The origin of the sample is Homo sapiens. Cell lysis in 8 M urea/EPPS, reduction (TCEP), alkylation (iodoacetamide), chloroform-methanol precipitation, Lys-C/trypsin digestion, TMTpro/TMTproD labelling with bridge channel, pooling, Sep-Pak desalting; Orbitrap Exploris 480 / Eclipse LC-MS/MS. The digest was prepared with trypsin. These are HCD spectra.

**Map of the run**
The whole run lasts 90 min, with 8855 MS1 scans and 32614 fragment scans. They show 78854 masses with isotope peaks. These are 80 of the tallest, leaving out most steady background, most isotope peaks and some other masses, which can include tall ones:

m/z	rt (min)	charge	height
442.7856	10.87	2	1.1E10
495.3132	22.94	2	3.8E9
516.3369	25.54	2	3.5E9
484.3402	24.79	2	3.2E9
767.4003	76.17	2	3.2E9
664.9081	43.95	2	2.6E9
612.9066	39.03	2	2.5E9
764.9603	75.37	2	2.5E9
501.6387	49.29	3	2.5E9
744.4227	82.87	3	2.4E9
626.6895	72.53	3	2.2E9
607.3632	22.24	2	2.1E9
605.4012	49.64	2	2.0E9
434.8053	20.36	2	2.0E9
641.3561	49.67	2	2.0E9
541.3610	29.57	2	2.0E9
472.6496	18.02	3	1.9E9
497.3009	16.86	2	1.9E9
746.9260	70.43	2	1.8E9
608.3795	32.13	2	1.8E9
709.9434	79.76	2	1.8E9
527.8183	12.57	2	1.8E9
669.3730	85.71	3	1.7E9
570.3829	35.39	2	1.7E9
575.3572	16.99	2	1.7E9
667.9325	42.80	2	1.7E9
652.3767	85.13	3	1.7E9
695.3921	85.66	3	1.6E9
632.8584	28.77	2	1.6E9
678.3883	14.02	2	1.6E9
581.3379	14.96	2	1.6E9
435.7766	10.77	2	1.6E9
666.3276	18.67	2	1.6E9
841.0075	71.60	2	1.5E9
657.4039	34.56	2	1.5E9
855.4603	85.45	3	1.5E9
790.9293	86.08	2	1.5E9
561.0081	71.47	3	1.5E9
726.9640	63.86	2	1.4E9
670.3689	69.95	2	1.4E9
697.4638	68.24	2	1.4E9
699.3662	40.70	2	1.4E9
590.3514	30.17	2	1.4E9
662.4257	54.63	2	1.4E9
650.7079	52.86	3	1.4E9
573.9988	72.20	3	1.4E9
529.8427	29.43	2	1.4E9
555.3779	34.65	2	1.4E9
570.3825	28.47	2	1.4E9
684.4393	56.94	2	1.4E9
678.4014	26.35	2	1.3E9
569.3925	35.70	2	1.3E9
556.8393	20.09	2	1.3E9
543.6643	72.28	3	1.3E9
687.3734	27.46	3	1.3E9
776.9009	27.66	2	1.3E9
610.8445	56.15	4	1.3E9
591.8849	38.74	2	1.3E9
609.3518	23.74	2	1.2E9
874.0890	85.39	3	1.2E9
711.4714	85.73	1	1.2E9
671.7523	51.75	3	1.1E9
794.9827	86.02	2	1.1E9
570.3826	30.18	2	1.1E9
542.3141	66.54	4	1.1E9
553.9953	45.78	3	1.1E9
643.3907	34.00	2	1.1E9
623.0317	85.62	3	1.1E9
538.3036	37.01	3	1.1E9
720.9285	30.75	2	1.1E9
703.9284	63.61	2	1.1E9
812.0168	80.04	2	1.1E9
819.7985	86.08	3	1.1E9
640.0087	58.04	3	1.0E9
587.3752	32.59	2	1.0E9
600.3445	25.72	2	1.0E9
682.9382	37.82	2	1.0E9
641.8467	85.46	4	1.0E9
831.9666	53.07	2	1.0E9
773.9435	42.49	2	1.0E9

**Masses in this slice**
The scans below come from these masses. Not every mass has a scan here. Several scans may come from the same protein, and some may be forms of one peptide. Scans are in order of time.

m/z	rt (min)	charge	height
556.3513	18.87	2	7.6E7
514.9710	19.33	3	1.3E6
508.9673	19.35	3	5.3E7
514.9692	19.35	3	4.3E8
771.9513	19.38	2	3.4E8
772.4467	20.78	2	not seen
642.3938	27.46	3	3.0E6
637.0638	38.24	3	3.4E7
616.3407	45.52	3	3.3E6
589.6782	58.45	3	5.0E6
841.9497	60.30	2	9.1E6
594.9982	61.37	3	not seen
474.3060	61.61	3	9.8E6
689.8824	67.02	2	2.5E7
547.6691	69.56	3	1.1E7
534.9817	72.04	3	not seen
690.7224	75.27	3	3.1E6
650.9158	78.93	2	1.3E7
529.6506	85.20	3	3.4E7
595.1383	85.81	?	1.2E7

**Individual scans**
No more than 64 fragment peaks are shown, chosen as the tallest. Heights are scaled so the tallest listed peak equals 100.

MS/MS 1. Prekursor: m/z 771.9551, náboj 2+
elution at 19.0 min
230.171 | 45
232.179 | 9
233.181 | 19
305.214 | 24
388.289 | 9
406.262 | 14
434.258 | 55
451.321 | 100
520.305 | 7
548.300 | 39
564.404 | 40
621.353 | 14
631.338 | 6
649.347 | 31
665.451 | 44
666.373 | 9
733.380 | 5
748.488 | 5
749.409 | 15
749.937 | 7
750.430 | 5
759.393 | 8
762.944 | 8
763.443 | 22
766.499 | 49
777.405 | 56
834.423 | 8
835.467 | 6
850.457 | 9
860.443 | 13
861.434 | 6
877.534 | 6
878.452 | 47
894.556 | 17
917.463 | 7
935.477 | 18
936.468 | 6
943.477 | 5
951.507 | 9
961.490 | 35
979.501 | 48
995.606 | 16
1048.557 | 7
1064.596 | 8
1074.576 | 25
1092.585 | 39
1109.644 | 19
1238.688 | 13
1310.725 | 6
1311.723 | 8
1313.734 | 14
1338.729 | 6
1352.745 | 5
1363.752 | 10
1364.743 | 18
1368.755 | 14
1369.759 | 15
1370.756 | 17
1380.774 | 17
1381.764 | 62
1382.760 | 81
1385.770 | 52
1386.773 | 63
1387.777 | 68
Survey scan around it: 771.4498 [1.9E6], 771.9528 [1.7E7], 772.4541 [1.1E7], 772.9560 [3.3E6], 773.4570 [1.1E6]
Best match: (tmtpro)-ENTQTTIK(tmtpro) (0.99)
From: Heterogeneous nuclear ribonucleoprotein K (HNRNPK, P61978)
Peak assignments: 305.214: tag ion; 406.262: a1; 434.258: b1; 451.321: y1; 520.305: a2; 548.300: b2; 564.404: y2; 621.353: a3; 631.338: b3-H2O; 649.347: b3; 665.451: y3; 748.488: y4-H2O; 749.409: a4; 759.393: b4-H2O; 762.944: precursor-H2O(2+); 763.443: precursor-NH3(2+); 766.499: y4; 777.405: b4; 850.457: a5; 860.443: b5-H2O; 861.434: b5-NH3; 877.534: y5-NH3; 878.452: b5; 894.556: y5; 951.507: a6; 961.490: b6-H2O; 979.501: b6; 995.606: y6; 1064.596: a7; 1074.576: b7-H2O; 1092.585: b7; 1109.644: y7

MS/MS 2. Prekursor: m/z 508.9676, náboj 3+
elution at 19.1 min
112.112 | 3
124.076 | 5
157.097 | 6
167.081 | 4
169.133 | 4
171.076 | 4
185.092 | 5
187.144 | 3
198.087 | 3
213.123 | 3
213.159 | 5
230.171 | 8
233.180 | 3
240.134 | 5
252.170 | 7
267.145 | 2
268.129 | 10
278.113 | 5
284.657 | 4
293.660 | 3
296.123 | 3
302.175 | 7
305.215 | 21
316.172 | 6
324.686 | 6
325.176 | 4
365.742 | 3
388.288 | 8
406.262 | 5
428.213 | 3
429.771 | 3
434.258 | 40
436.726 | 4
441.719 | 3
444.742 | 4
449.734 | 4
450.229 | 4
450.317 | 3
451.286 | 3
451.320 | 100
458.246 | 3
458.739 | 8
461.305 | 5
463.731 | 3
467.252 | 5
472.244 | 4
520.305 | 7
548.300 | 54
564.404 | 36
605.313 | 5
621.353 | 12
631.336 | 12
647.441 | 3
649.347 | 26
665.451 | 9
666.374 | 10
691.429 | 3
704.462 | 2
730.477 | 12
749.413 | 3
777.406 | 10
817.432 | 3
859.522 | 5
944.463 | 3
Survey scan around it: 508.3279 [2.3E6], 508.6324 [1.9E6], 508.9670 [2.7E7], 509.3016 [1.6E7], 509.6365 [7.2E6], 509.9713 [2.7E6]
Best match: unidentified

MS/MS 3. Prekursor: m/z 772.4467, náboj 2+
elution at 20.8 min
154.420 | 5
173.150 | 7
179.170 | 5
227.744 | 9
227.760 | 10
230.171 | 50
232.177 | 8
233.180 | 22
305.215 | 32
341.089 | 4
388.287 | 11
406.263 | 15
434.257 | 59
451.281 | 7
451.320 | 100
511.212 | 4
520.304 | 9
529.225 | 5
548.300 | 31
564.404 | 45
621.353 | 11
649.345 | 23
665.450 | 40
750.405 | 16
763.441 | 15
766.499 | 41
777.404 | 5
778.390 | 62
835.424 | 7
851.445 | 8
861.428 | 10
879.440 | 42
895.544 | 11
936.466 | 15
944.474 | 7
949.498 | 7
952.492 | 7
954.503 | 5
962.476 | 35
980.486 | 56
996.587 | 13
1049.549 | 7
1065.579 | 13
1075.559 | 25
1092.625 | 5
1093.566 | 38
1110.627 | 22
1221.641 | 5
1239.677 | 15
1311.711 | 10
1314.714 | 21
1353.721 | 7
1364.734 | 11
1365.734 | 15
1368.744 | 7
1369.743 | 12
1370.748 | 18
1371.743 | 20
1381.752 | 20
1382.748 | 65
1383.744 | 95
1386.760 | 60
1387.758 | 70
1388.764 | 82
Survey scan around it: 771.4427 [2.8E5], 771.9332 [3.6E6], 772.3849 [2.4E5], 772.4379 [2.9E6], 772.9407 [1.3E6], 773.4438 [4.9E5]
Relative to scan 1, this peptide measures about 0.98 Da heavier. The peaks in common include that scan's b1, b2, b3, y1, y2, y3 and y4. Shifted by that mass: scan 1's b4 to 778.390, b5 to 879.440, b6 to 980.486, b7 to 1093.566, y5 to 895.544.
Best match: (tmtpro)-ENTQ(deam)TTIK(tmtpro) (0.99)
From: Heterogeneous nuclear ribonucleoprotein K (HNRNPK, P61978)
Peak assignments: 305.215: tag ion; 406.263: a1; 434.257: b1; 451.320: y1; 520.304: a2; 548.300: b2; 564.404: y2; 621.353: a3; 649.345: b3; 665.450: y3; 763.441: precursor-H2O(2+); 766.499: y4; 778.390: b4; 851.445: a5; 861.428: b5-H2O; 879.440: b5; 895.544: y5; 952.492: a6; 962.476: b6-H2O; 980.486: b6; 996.587: y6; 1065.579: a7; 1075.559: b7-H2O; 1092.625: y7-H2O; 1093.566: b7; 1110.627: y7

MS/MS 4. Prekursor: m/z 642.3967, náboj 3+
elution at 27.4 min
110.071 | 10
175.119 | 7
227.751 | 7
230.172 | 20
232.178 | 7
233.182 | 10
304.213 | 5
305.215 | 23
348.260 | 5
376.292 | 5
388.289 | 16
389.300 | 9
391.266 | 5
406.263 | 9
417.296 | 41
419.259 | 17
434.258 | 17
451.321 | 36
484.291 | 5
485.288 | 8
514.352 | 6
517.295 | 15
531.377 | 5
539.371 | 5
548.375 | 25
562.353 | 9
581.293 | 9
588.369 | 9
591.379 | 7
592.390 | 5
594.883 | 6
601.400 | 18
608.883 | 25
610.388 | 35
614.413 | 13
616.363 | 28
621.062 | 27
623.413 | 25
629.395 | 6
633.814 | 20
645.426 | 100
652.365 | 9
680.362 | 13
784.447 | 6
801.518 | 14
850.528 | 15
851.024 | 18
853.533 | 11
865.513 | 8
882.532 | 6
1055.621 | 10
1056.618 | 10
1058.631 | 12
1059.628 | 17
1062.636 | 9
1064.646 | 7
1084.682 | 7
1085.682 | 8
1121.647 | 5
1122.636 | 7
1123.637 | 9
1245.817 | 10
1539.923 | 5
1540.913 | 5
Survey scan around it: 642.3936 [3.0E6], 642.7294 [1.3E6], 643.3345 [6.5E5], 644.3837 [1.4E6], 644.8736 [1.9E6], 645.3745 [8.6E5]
Best match: (tmtpro)-EM(ox)VPAK(tmtpro)PPK(tmtpro) (0.99)
From: 2-hydroxyacyl-CoA lyase 2 (ILVBL, A1L0T0)
Peak assignments: 305.215: tag ion; 406.263: a1; 434.258: b1; 451.321: y1; 517.295: b2-CH4SO; 539.371: y4(2+); 548.375: y2; 581.293: b2; 601.400: int. PAK(tmtpro); 616.363: b3-CH4SO; 621.062: precursor-CH4SO(3+); 623.413: y6(2+); 645.426: y3; 652.365: a3; 680.362: b3; 1245.817: y6

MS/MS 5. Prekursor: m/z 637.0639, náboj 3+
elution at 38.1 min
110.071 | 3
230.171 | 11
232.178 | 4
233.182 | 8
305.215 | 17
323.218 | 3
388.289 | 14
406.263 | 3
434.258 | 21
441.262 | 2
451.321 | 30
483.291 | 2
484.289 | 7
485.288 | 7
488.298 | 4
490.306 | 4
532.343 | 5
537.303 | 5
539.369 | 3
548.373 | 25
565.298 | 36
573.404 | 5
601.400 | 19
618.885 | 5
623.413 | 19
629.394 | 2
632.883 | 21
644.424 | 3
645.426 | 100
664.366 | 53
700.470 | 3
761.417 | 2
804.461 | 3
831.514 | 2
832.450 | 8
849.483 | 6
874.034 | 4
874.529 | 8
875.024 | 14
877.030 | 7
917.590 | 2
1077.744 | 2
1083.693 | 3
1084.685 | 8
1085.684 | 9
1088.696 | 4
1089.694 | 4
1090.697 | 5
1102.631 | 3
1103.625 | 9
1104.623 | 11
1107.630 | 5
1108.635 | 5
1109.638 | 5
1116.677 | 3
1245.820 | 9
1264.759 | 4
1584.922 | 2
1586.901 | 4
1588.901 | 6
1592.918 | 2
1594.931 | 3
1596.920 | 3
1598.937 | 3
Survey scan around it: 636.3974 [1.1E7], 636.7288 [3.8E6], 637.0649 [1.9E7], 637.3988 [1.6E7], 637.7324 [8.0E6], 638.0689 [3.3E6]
Compared with scan 4, this peptide measures about 16.00 Da lighter. Recurring here: scan 4's b1, y1, y2, y3, y4(2+), y6 and y6(2+). Moved by the same mass: scan 4's b2 to 565.298, b3 to 664.366.
Best match: (tmtpro)-EMVPAK(tmtpro)PPK(tmtpro) (0.99)
From: 2-hydroxyacyl-CoA lyase 2 (ILVBL, A1L0T0)
Peak assignments: 305.215: tag ion; 323.218: y3(2+); 406.263: a1; 434.258: b1; 451.321: y1; 537.303: a2; 539.369: y4(2+); 548.373: y2; 565.298: b2; 601.400: int. PAK(tmtpro); 623.413: y6(2+); 632.883: b6(2+); 645.426: y3; 664.366: b3; 700.470: int. VPAK(tmtpro); 761.417: b4; 804.461: a5; 832.450: b5; 1245.820: y6; 1264.759: b6

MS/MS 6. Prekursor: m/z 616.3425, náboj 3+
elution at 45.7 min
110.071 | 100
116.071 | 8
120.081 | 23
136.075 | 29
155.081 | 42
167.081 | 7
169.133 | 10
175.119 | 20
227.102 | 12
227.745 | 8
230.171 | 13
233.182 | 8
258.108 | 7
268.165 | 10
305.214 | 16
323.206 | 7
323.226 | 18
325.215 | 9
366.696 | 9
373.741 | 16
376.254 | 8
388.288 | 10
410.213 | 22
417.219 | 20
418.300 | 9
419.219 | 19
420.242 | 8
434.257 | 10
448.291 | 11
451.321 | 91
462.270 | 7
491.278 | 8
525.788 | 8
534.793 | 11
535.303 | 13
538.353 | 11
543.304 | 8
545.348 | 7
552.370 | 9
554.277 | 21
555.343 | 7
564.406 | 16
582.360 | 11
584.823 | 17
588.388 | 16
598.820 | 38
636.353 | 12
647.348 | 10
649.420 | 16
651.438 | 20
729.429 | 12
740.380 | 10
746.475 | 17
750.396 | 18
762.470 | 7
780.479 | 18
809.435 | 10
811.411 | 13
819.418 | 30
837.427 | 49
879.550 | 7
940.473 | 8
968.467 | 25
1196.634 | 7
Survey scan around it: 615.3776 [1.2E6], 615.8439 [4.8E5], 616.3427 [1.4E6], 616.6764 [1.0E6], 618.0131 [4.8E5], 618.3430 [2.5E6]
Best match: (tmtpro)-ETTNSMVESIK(tmtpro) (0.99)
From: Oxysterol-binding protein-related protein 9 (OSBPL9, Q96SU4)
Peak assignments: 305.214: tag ion; 434.257: b1; 451.321: y1; 535.303: b2; 564.406: y2; 636.353: b3; 651.438: y3; 750.396: b4; 762.470: y4-H2O; 780.479: y4; 809.435: a5; 819.418: b5-H2O; 837.427: b5; 879.550: y5; 940.473: a6; 968.467: b6

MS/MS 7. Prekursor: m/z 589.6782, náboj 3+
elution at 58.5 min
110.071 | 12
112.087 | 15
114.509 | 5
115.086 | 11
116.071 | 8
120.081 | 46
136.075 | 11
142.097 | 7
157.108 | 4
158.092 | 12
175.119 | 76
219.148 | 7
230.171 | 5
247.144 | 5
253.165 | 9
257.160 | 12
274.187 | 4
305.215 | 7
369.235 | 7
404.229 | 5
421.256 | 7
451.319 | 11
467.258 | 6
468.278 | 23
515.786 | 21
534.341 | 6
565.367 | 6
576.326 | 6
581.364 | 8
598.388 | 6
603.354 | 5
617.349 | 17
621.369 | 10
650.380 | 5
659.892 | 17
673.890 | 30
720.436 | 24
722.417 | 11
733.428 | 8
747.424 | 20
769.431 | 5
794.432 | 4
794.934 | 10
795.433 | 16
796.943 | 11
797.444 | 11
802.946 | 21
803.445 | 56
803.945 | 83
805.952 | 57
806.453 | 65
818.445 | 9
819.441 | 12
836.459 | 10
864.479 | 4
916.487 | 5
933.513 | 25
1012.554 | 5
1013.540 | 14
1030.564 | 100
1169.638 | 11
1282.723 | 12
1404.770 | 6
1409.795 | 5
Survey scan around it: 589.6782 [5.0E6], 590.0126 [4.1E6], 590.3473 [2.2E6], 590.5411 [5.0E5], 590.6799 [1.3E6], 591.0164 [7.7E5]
Best match: (tmtpro)-YLRPPNTSLFVR (0.99)
From: Serine/arginine-rich splicing factor 10 (SRSF10, O75494)
Peak assignments: 112.087: R-NH3 immonium; 120.081: F immonium; 136.075: Y immonium; 157.108: y1-H2O; 158.092: y1-NH3; 175.119: y1; 219.148: int. FV-CO; 247.144: int. FV; 257.160: y2-NH3; 274.187: y2; 305.215: tag ion; 369.235: b3(2+); 404.229: y3-NH3; 421.256: y3; 467.258: y8(2+); 468.278: b1; 515.786: y9(2+); 534.341: y4; 581.364: b2; 603.354: y5-H2O; 617.349: b8(2+); 621.369: y5; 650.380: y11(2+); 673.890: b9(2+); 720.436: b3-NH3; 722.417: y6; 747.424: b10(2+); 818.445: y7-H2O; 819.441: y7-NH3; 836.459: y7; 916.487: y8-NH3; 933.513: y8; 1012.554: y9-H2O; 1013.540: y9-NH3; 1030.564: y9; 1169.638: y10-NH3; 1282.723: y11-NH3

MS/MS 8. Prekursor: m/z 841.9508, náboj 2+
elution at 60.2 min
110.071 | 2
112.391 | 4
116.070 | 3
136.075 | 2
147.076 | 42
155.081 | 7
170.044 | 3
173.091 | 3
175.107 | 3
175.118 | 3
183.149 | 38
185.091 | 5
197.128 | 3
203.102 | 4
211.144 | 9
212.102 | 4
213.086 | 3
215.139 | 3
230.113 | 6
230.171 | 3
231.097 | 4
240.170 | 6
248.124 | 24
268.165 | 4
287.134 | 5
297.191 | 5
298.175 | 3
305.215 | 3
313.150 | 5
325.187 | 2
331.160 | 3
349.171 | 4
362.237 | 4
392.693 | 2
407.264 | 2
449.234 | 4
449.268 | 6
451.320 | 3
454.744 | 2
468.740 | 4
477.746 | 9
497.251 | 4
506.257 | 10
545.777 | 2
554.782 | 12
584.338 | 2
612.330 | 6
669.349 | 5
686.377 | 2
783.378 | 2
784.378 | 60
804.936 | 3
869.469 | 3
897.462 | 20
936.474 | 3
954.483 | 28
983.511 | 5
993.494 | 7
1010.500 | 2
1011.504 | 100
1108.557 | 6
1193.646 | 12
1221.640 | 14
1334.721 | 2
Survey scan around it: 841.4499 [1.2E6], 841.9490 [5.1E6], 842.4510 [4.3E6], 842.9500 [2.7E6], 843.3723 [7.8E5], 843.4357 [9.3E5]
Best match: (tmtpro)-GSYGDLGGPIITTQ (0.99)
From: Heterogeneous nuclear ribonucleoprotein K (HNRNPK, P61978)
Peak assignments: 136.075: Y immonium; 147.076: y1; 155.081: int. GP; 175.107: int. TT-CO; 183.149: int. PI-CO; 185.091: int. TT-H2O; 197.128: int. IT-H2O; 203.102: int. TT; 211.144: int. PI; 212.102: int. GGP; 215.139: int. IT; 230.113: y2-H2O; 231.097: y2-NH3; 248.124: y2; 268.165: int. GPI; 305.215: tag ion; 325.187: int. LGGP; 331.160: y3-H2O; 349.171: y3; 362.237: b1; 449.268: b2; 584.338: a3; 612.330: b3; 669.349: b4; 784.378: b5; 869.469: a6; 897.462: b6; 936.474: b7-H2O; 954.483: b7; 983.511: a8; 993.494: b8-H2O; 1011.504: b8; 1108.557: b9; 1193.646: a10; 1221.640: b10; 1334.721: b11

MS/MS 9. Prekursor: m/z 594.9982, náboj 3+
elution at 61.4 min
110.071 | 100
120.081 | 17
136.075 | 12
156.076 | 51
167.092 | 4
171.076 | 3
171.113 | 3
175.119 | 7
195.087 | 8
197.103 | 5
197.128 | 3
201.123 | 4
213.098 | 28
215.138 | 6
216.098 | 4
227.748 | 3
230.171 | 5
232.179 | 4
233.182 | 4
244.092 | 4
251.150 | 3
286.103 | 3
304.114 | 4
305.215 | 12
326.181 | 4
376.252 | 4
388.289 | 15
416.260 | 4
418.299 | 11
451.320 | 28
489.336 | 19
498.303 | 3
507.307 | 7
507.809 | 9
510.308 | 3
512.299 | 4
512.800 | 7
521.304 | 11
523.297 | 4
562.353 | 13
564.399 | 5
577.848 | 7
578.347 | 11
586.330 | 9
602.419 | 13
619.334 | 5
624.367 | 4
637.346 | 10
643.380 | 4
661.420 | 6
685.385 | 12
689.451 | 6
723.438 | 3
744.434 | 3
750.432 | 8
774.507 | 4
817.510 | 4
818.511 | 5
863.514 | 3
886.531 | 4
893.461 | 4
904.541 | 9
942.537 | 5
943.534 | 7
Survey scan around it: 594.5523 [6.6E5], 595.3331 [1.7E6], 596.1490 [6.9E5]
Best match: (tmtpro)-LAISQSHLMTALGH (0.99)
From: Peroxisomal ATPase PEX1 (PEX1, O43933)
Peak assignments: 110.071: H immonium; 156.076: y1; 171.113: int. LG; 195.087: y2-H2O; 201.123: int. IS; 213.098: y2; 216.098: int. SQ; 251.150: int. HL; 305.215: tag ion; 326.181: y3; 418.299: b1; 489.336: b2; 512.299: b7-H2O(2+); 521.304: b7(2+); 577.848: b8(2+); 602.419: b3; 689.451: b4; 817.510: b5; 886.531: b6-H2O; 904.541: b6

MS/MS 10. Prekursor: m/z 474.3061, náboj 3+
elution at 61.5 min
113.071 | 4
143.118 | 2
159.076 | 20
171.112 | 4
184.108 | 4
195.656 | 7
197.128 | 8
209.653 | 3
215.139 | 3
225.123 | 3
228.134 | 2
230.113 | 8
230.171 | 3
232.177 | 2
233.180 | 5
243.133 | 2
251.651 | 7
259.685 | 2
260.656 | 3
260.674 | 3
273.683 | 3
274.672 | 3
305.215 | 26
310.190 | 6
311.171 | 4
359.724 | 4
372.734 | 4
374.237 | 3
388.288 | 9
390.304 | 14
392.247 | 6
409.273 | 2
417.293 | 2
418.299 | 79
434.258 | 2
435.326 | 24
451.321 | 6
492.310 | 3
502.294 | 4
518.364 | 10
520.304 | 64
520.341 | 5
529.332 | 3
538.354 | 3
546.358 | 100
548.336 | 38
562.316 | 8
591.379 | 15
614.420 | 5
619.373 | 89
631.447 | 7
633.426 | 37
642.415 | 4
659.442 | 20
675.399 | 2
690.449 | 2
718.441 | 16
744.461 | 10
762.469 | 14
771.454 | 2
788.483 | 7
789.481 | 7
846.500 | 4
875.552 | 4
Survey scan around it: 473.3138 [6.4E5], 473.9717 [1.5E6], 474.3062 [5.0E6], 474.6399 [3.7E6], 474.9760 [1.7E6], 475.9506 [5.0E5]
Best match: (tmtpro)-LQLELS(-h2o)K(tmtpro) (0.85)
From: Prelamin-A/C (LMNA, P02545) (or a close relative)
Peak assignments: 215.139: int. LE-CO; 225.123: int. LE-H2O; 243.133: int. LE; 260.674: y2(2+); 305.215: tag ion; 372.734: y4-H2O(2+); 390.304: a1; 418.299: b1; 451.321: y1; 518.364: a2; 520.341: y2; 529.332: b2-NH3; 546.358: b2; 631.447: a3; 633.426: y3; 642.415: b3-NH3; 659.442: b3; 744.461: y4-H2O; 762.469: y4; 771.454: b4-NH3; 788.483: b4; 789.481: b4 isotope; 875.552: y5

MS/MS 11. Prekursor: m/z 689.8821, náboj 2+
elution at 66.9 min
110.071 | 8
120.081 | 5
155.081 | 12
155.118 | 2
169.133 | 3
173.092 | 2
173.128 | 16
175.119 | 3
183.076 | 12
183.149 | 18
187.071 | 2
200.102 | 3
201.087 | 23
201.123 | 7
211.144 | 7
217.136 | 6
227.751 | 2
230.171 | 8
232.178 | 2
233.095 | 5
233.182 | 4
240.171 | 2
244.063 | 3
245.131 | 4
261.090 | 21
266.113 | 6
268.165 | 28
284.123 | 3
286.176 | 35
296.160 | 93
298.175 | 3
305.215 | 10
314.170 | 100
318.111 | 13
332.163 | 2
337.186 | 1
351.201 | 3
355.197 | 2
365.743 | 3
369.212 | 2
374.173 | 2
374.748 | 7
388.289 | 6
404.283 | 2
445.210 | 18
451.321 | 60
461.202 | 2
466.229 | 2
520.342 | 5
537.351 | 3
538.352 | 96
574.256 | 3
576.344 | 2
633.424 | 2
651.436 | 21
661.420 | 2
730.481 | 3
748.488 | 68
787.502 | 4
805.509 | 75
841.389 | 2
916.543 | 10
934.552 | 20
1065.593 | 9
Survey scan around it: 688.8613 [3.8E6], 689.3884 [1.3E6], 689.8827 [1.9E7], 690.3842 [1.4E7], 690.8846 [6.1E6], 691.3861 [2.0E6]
Best match: (ac)-ASIMEGPLSK(tmtpro) (0.99)
From: Oxysterol-binding protein-related protein 9 (OSBPL9, Q96SU4)
Peak assignments: 155.081: int. GP; 173.092: a2; 173.128: int. SI-CO; 183.076: b2-H2O; 183.149: int. PL-CO; 187.071: int. EG; 201.087: b2; 201.123: int. SI; 211.144: int. PL; 217.136: int. IM-CO; 233.095: int. ME-CO; 245.131: int. IM; 261.090: int. ME; 266.113: int. EGP-H2O; 268.165: int. GPL; 284.123: int. EGP; 286.176: a3; 296.160: b3-H2O; 298.175: int. PLS; 305.215: tag ion; 314.170: b3; 318.111: int. MEG; 332.163: int. SIM; 355.197: int. GPLS; 374.173: int. IME; 445.210: b4; 451.321: y1; 461.202: int. SIME; 520.342: y2-H2O; 538.352: y2; 574.256: b5; 633.424: y3-H2O; 651.436: y3; 730.481: y4-H2O; 748.488: y4; 787.502: y5-H2O; 805.509: y5; 916.543: y6-H2O; 934.552: y6; 1065.593: y7

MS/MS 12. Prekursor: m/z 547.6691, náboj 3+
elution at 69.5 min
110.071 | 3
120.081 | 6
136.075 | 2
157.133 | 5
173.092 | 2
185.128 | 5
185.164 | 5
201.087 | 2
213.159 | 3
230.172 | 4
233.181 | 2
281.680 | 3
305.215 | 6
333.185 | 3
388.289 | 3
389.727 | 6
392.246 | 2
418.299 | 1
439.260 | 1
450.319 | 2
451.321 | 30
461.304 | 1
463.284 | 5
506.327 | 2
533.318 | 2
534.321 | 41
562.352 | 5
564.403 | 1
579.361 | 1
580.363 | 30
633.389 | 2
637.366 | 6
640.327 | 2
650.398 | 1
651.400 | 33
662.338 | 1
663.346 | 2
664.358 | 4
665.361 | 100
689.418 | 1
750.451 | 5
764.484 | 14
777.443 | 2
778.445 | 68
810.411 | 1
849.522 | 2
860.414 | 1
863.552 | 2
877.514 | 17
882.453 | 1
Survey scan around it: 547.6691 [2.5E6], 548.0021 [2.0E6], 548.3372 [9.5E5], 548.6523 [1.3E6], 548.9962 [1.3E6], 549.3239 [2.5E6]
Best match: (tmtpro)-SAAMLVLAEK(tmtpro) (0.99)
From: Ribosome assembly protein METTL17, mitochondrial (METTL17, Q9H7H0)
Peak assignments: 157.133: int. LA-CO; 173.092: int. AE-CO; 185.128: int. LA; 185.164: int. LV-CO; 201.087: int. AE; 213.159: int. LV; 281.680: y2-H2O(2+); 305.215: tag ion; 392.246: b1; 451.321: y1; 463.284: b2; 506.327: a3; 534.321: b3; 562.352: y2-H2O; 580.363: y2; 633.389: y3-H2O; 637.366: a4; 651.400: y3; 665.361: b4; 750.451: a5; 764.484: y4; 778.445: b5; 849.522: a6; 863.552: y5; 877.514: b6

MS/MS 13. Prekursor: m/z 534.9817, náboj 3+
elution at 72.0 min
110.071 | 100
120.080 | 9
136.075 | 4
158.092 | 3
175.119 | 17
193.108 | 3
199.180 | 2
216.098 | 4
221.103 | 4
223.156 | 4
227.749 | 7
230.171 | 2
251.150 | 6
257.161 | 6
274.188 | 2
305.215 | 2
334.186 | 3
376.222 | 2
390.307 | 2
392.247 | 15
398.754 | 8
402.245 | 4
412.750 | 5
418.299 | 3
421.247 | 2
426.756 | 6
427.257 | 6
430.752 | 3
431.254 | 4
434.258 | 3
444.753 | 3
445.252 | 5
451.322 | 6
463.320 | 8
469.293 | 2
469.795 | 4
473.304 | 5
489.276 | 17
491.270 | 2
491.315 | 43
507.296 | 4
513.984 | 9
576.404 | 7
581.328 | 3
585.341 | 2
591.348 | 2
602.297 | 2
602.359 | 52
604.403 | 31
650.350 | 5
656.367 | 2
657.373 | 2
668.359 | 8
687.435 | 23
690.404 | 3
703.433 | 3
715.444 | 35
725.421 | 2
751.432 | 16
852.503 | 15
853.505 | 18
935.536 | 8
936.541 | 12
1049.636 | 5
Best match: (tmtpro)-SVIM(ox)HLLSQVR (0.99)
From: Oxysterol-binding protein-related protein 9 (OSBPL9, Q96SU4)
Peak assignments: 110.071: H immonium; 158.092: y1-NH3; 175.119: y1; 216.098: int. SQ; 223.156: int. HL-CO; 251.150: int. HL; 257.161: y2-NH3; 274.188: y2; 305.215: tag ion; 392.247: b1; 402.245: y3; 426.756: y7(2+); 427.257: y7(2+) isotope; 444.753: b5(2+); 463.320: a2; 473.304: b2-H2O; 489.276: y4; 491.270: y8-H2O(2+); 491.315: b2; 576.404: a3; 585.341: y5-NH3; 602.359: y5; 604.403: b3; 656.367: b9-H2O(2+); 687.435: b4-CH4SO; 715.444: y6; 751.432: b4; 852.503: y7; 935.536: y8-CH4SO

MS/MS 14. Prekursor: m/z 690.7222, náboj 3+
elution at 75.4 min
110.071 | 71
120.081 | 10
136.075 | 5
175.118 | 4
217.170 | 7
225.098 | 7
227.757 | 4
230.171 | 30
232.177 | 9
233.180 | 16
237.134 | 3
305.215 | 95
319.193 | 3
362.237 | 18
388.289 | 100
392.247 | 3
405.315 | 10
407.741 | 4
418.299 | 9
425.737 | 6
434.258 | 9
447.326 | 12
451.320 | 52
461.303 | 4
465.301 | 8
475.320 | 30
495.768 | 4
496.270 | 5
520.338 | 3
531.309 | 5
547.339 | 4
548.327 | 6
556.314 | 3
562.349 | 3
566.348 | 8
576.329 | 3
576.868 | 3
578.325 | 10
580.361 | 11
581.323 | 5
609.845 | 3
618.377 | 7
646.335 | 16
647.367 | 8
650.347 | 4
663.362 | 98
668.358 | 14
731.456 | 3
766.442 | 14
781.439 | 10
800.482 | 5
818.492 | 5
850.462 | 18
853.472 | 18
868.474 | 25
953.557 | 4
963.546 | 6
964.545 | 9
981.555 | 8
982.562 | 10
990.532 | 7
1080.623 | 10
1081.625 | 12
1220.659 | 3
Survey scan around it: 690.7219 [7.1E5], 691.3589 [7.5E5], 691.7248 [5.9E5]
Best match: (tmtpro)-EFSLSIVHSWEK(tmtpro) (0.99)
From: Peroxisomal ATPase PEX1 (PEX1, O43933)
Peak assignments: 110.071: H immonium; 120.081: F immonium; 305.215: tag ion; 434.258: b1; 451.320: y1; 495.768: y5(2+); 562.349: y2-H2O; 580.361: y2; 581.323: b2; 650.347: b3-H2O; 668.358: b3; 766.442: y3; 781.439: b4; 850.462: b5-H2O; 853.472: y4; 868.474: b5; 953.557: a6; 963.546: b6-H2O; 981.555: b6; 990.532: y5; 1080.623: b7; 1081.625: b7 isotope

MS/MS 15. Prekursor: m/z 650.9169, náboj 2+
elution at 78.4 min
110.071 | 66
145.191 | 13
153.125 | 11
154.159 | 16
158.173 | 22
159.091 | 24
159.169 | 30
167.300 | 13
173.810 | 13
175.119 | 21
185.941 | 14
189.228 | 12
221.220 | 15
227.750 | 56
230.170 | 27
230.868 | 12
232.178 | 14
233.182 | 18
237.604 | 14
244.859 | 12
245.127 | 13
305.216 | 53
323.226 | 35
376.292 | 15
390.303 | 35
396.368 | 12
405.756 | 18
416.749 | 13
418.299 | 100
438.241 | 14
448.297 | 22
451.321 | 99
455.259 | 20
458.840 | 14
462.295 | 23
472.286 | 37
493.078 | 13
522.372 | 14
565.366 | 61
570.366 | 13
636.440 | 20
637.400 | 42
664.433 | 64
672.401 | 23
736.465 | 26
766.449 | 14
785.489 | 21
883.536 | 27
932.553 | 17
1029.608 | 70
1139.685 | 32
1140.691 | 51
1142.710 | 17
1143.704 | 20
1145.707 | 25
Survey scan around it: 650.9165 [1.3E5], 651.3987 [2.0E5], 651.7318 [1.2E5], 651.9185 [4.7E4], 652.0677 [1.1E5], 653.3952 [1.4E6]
Best match: unidentified

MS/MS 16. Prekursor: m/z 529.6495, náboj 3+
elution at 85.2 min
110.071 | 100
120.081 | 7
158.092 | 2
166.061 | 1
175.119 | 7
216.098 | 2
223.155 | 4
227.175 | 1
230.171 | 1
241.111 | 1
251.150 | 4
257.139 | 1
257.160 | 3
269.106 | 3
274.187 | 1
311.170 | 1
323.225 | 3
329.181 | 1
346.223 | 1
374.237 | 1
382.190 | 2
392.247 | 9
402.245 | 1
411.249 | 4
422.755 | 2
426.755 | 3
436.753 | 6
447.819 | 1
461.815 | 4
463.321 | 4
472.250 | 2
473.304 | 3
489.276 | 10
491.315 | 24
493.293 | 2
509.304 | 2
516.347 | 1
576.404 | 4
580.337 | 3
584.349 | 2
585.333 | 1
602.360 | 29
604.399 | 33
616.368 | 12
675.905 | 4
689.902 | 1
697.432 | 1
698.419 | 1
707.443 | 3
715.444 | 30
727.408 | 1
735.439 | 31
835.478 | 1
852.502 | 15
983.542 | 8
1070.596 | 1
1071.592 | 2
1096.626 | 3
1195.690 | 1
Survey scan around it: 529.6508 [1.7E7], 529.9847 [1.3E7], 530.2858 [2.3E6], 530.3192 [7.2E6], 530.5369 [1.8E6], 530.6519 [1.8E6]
Relative to scan 13, this peptide measures about 16.00 Da lighter. The peaks in common include that scan's y1, y2, y3, y4, y5, y6, y7 and y7(2+). Shifted by that mass, divided by the ion's charge: scan 13's b4 to 735.439, b5(2+) to 436.753.
Best match: (tmtpro)-SVIMHLLSQVR (0.99)
From: Oxysterol-binding protein-related protein 9 (OSBPL9, Q96SU4)
Peak assignments: 110.071: H immonium; 158.092: y1-NH3; 175.119: y1; 216.098: int. SQ; 223.155: int. HL-CO; 227.175: int. LL; 241.111: int. MH-CO; 251.150: int. HL; 257.160: y2-NH3; 269.106: int. MH; 274.187: y2; 311.170: int. LSQ-H2O; 329.181: int. LSQ; 382.190: int. IMH; 392.247: b1; 402.245: y3; 426.755: y7(2+); 436.753: b5(2+); 463.321: a2; 472.250: y4-NH3; 473.304: b2-H2O; 489.276: y4; 491.315: b2; 493.293: b6(2+); 576.404: a3; 584.349: y5-H2O; 585.333: y5-NH3; 602.360: y5; 604.399: b3; 697.432: y6-H2O; 698.419: y6-NH3; 707.443: a4; 715.444: y6; 735.439: b4; 835.478: y7-NH3; 852.502: y7; 983.542: y8; 1096.626: y9; 1195.690: y10

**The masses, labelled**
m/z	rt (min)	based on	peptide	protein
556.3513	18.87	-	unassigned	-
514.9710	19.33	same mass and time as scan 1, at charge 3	(tmtpro)-ENTQTTIK(tmtpro)	HNRNPK
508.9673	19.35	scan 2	unassigned	-
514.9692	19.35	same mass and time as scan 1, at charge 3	(tmtpro)-ENTQTTIK(tmtpro)	HNRNPK
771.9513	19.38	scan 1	(tmtpro)-ENTQTTIK(tmtpro)	HNRNPK
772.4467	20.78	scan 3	(tmtpro)-ENTQ(deam)TTIK(tmtpro)	HNRNPK
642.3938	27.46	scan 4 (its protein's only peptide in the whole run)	(tmtpro)-EM(ox)VPAK(tmtpro)PPK(tmtpro)	ILVBL (rests on one peptide)
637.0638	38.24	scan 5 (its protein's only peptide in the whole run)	(tmtpro)-EMVPAK(tmtpro)PPK(tmtpro)	ILVBL (rests on one peptide)
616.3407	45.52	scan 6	(tmtpro)-ETTNSMVESIK(tmtpro)	OSBPL9
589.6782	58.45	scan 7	(tmtpro)-YLRPPNTSLFVR	SRSF10
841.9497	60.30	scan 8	(tmtpro)-GSYGDLGGPIITTQ	HNRNPK
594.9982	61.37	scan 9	(tmtpro)-LAISQSHLMTALGH	PEX1
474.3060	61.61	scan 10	(tmtpro)-LQLELS(-h2o)K(tmtpro)	LMNA (or a close relative)
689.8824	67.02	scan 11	(ac)-ASIMEGPLSK(tmtpro)	OSBPL9
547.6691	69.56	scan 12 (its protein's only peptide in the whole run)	(tmtpro)-SAAMLVLAEK(tmtpro)	METTL17 (rests on one peptide)
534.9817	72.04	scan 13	(tmtpro)-SVIM(ox)HLLSQVR	OSBPL9
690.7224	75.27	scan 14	(tmtpro)-EFSLSIVHSWEK(tmtpro)	PEX1
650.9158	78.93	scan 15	unassigned	-
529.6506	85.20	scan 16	(tmtpro)-SVIMHLLSQVR	OSBPL9
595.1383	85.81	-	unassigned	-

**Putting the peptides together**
- Scans 1, 3 and 8: 2 peptides of Heterogeneous nuclear ribonucleoprotein K (HNRNPK, P61978). These scans cover residues 172-179 and 378-391 of its 463 residues.
- Scans 6, 11, 13 and 16: 3 peptides of Oxysterol-binding protein-related protein 9 (OSBPL9, Q96SU4). These scans cover residues 2-11, 161-171 and 373-383 of its 736 residues.
- Scans 9 and 14: 2 peptides of Peroxisomal ATPase PEX1 (PEX1, O43933). These scans cover residues 498-509 and 1227-1240 of its 1283 residues.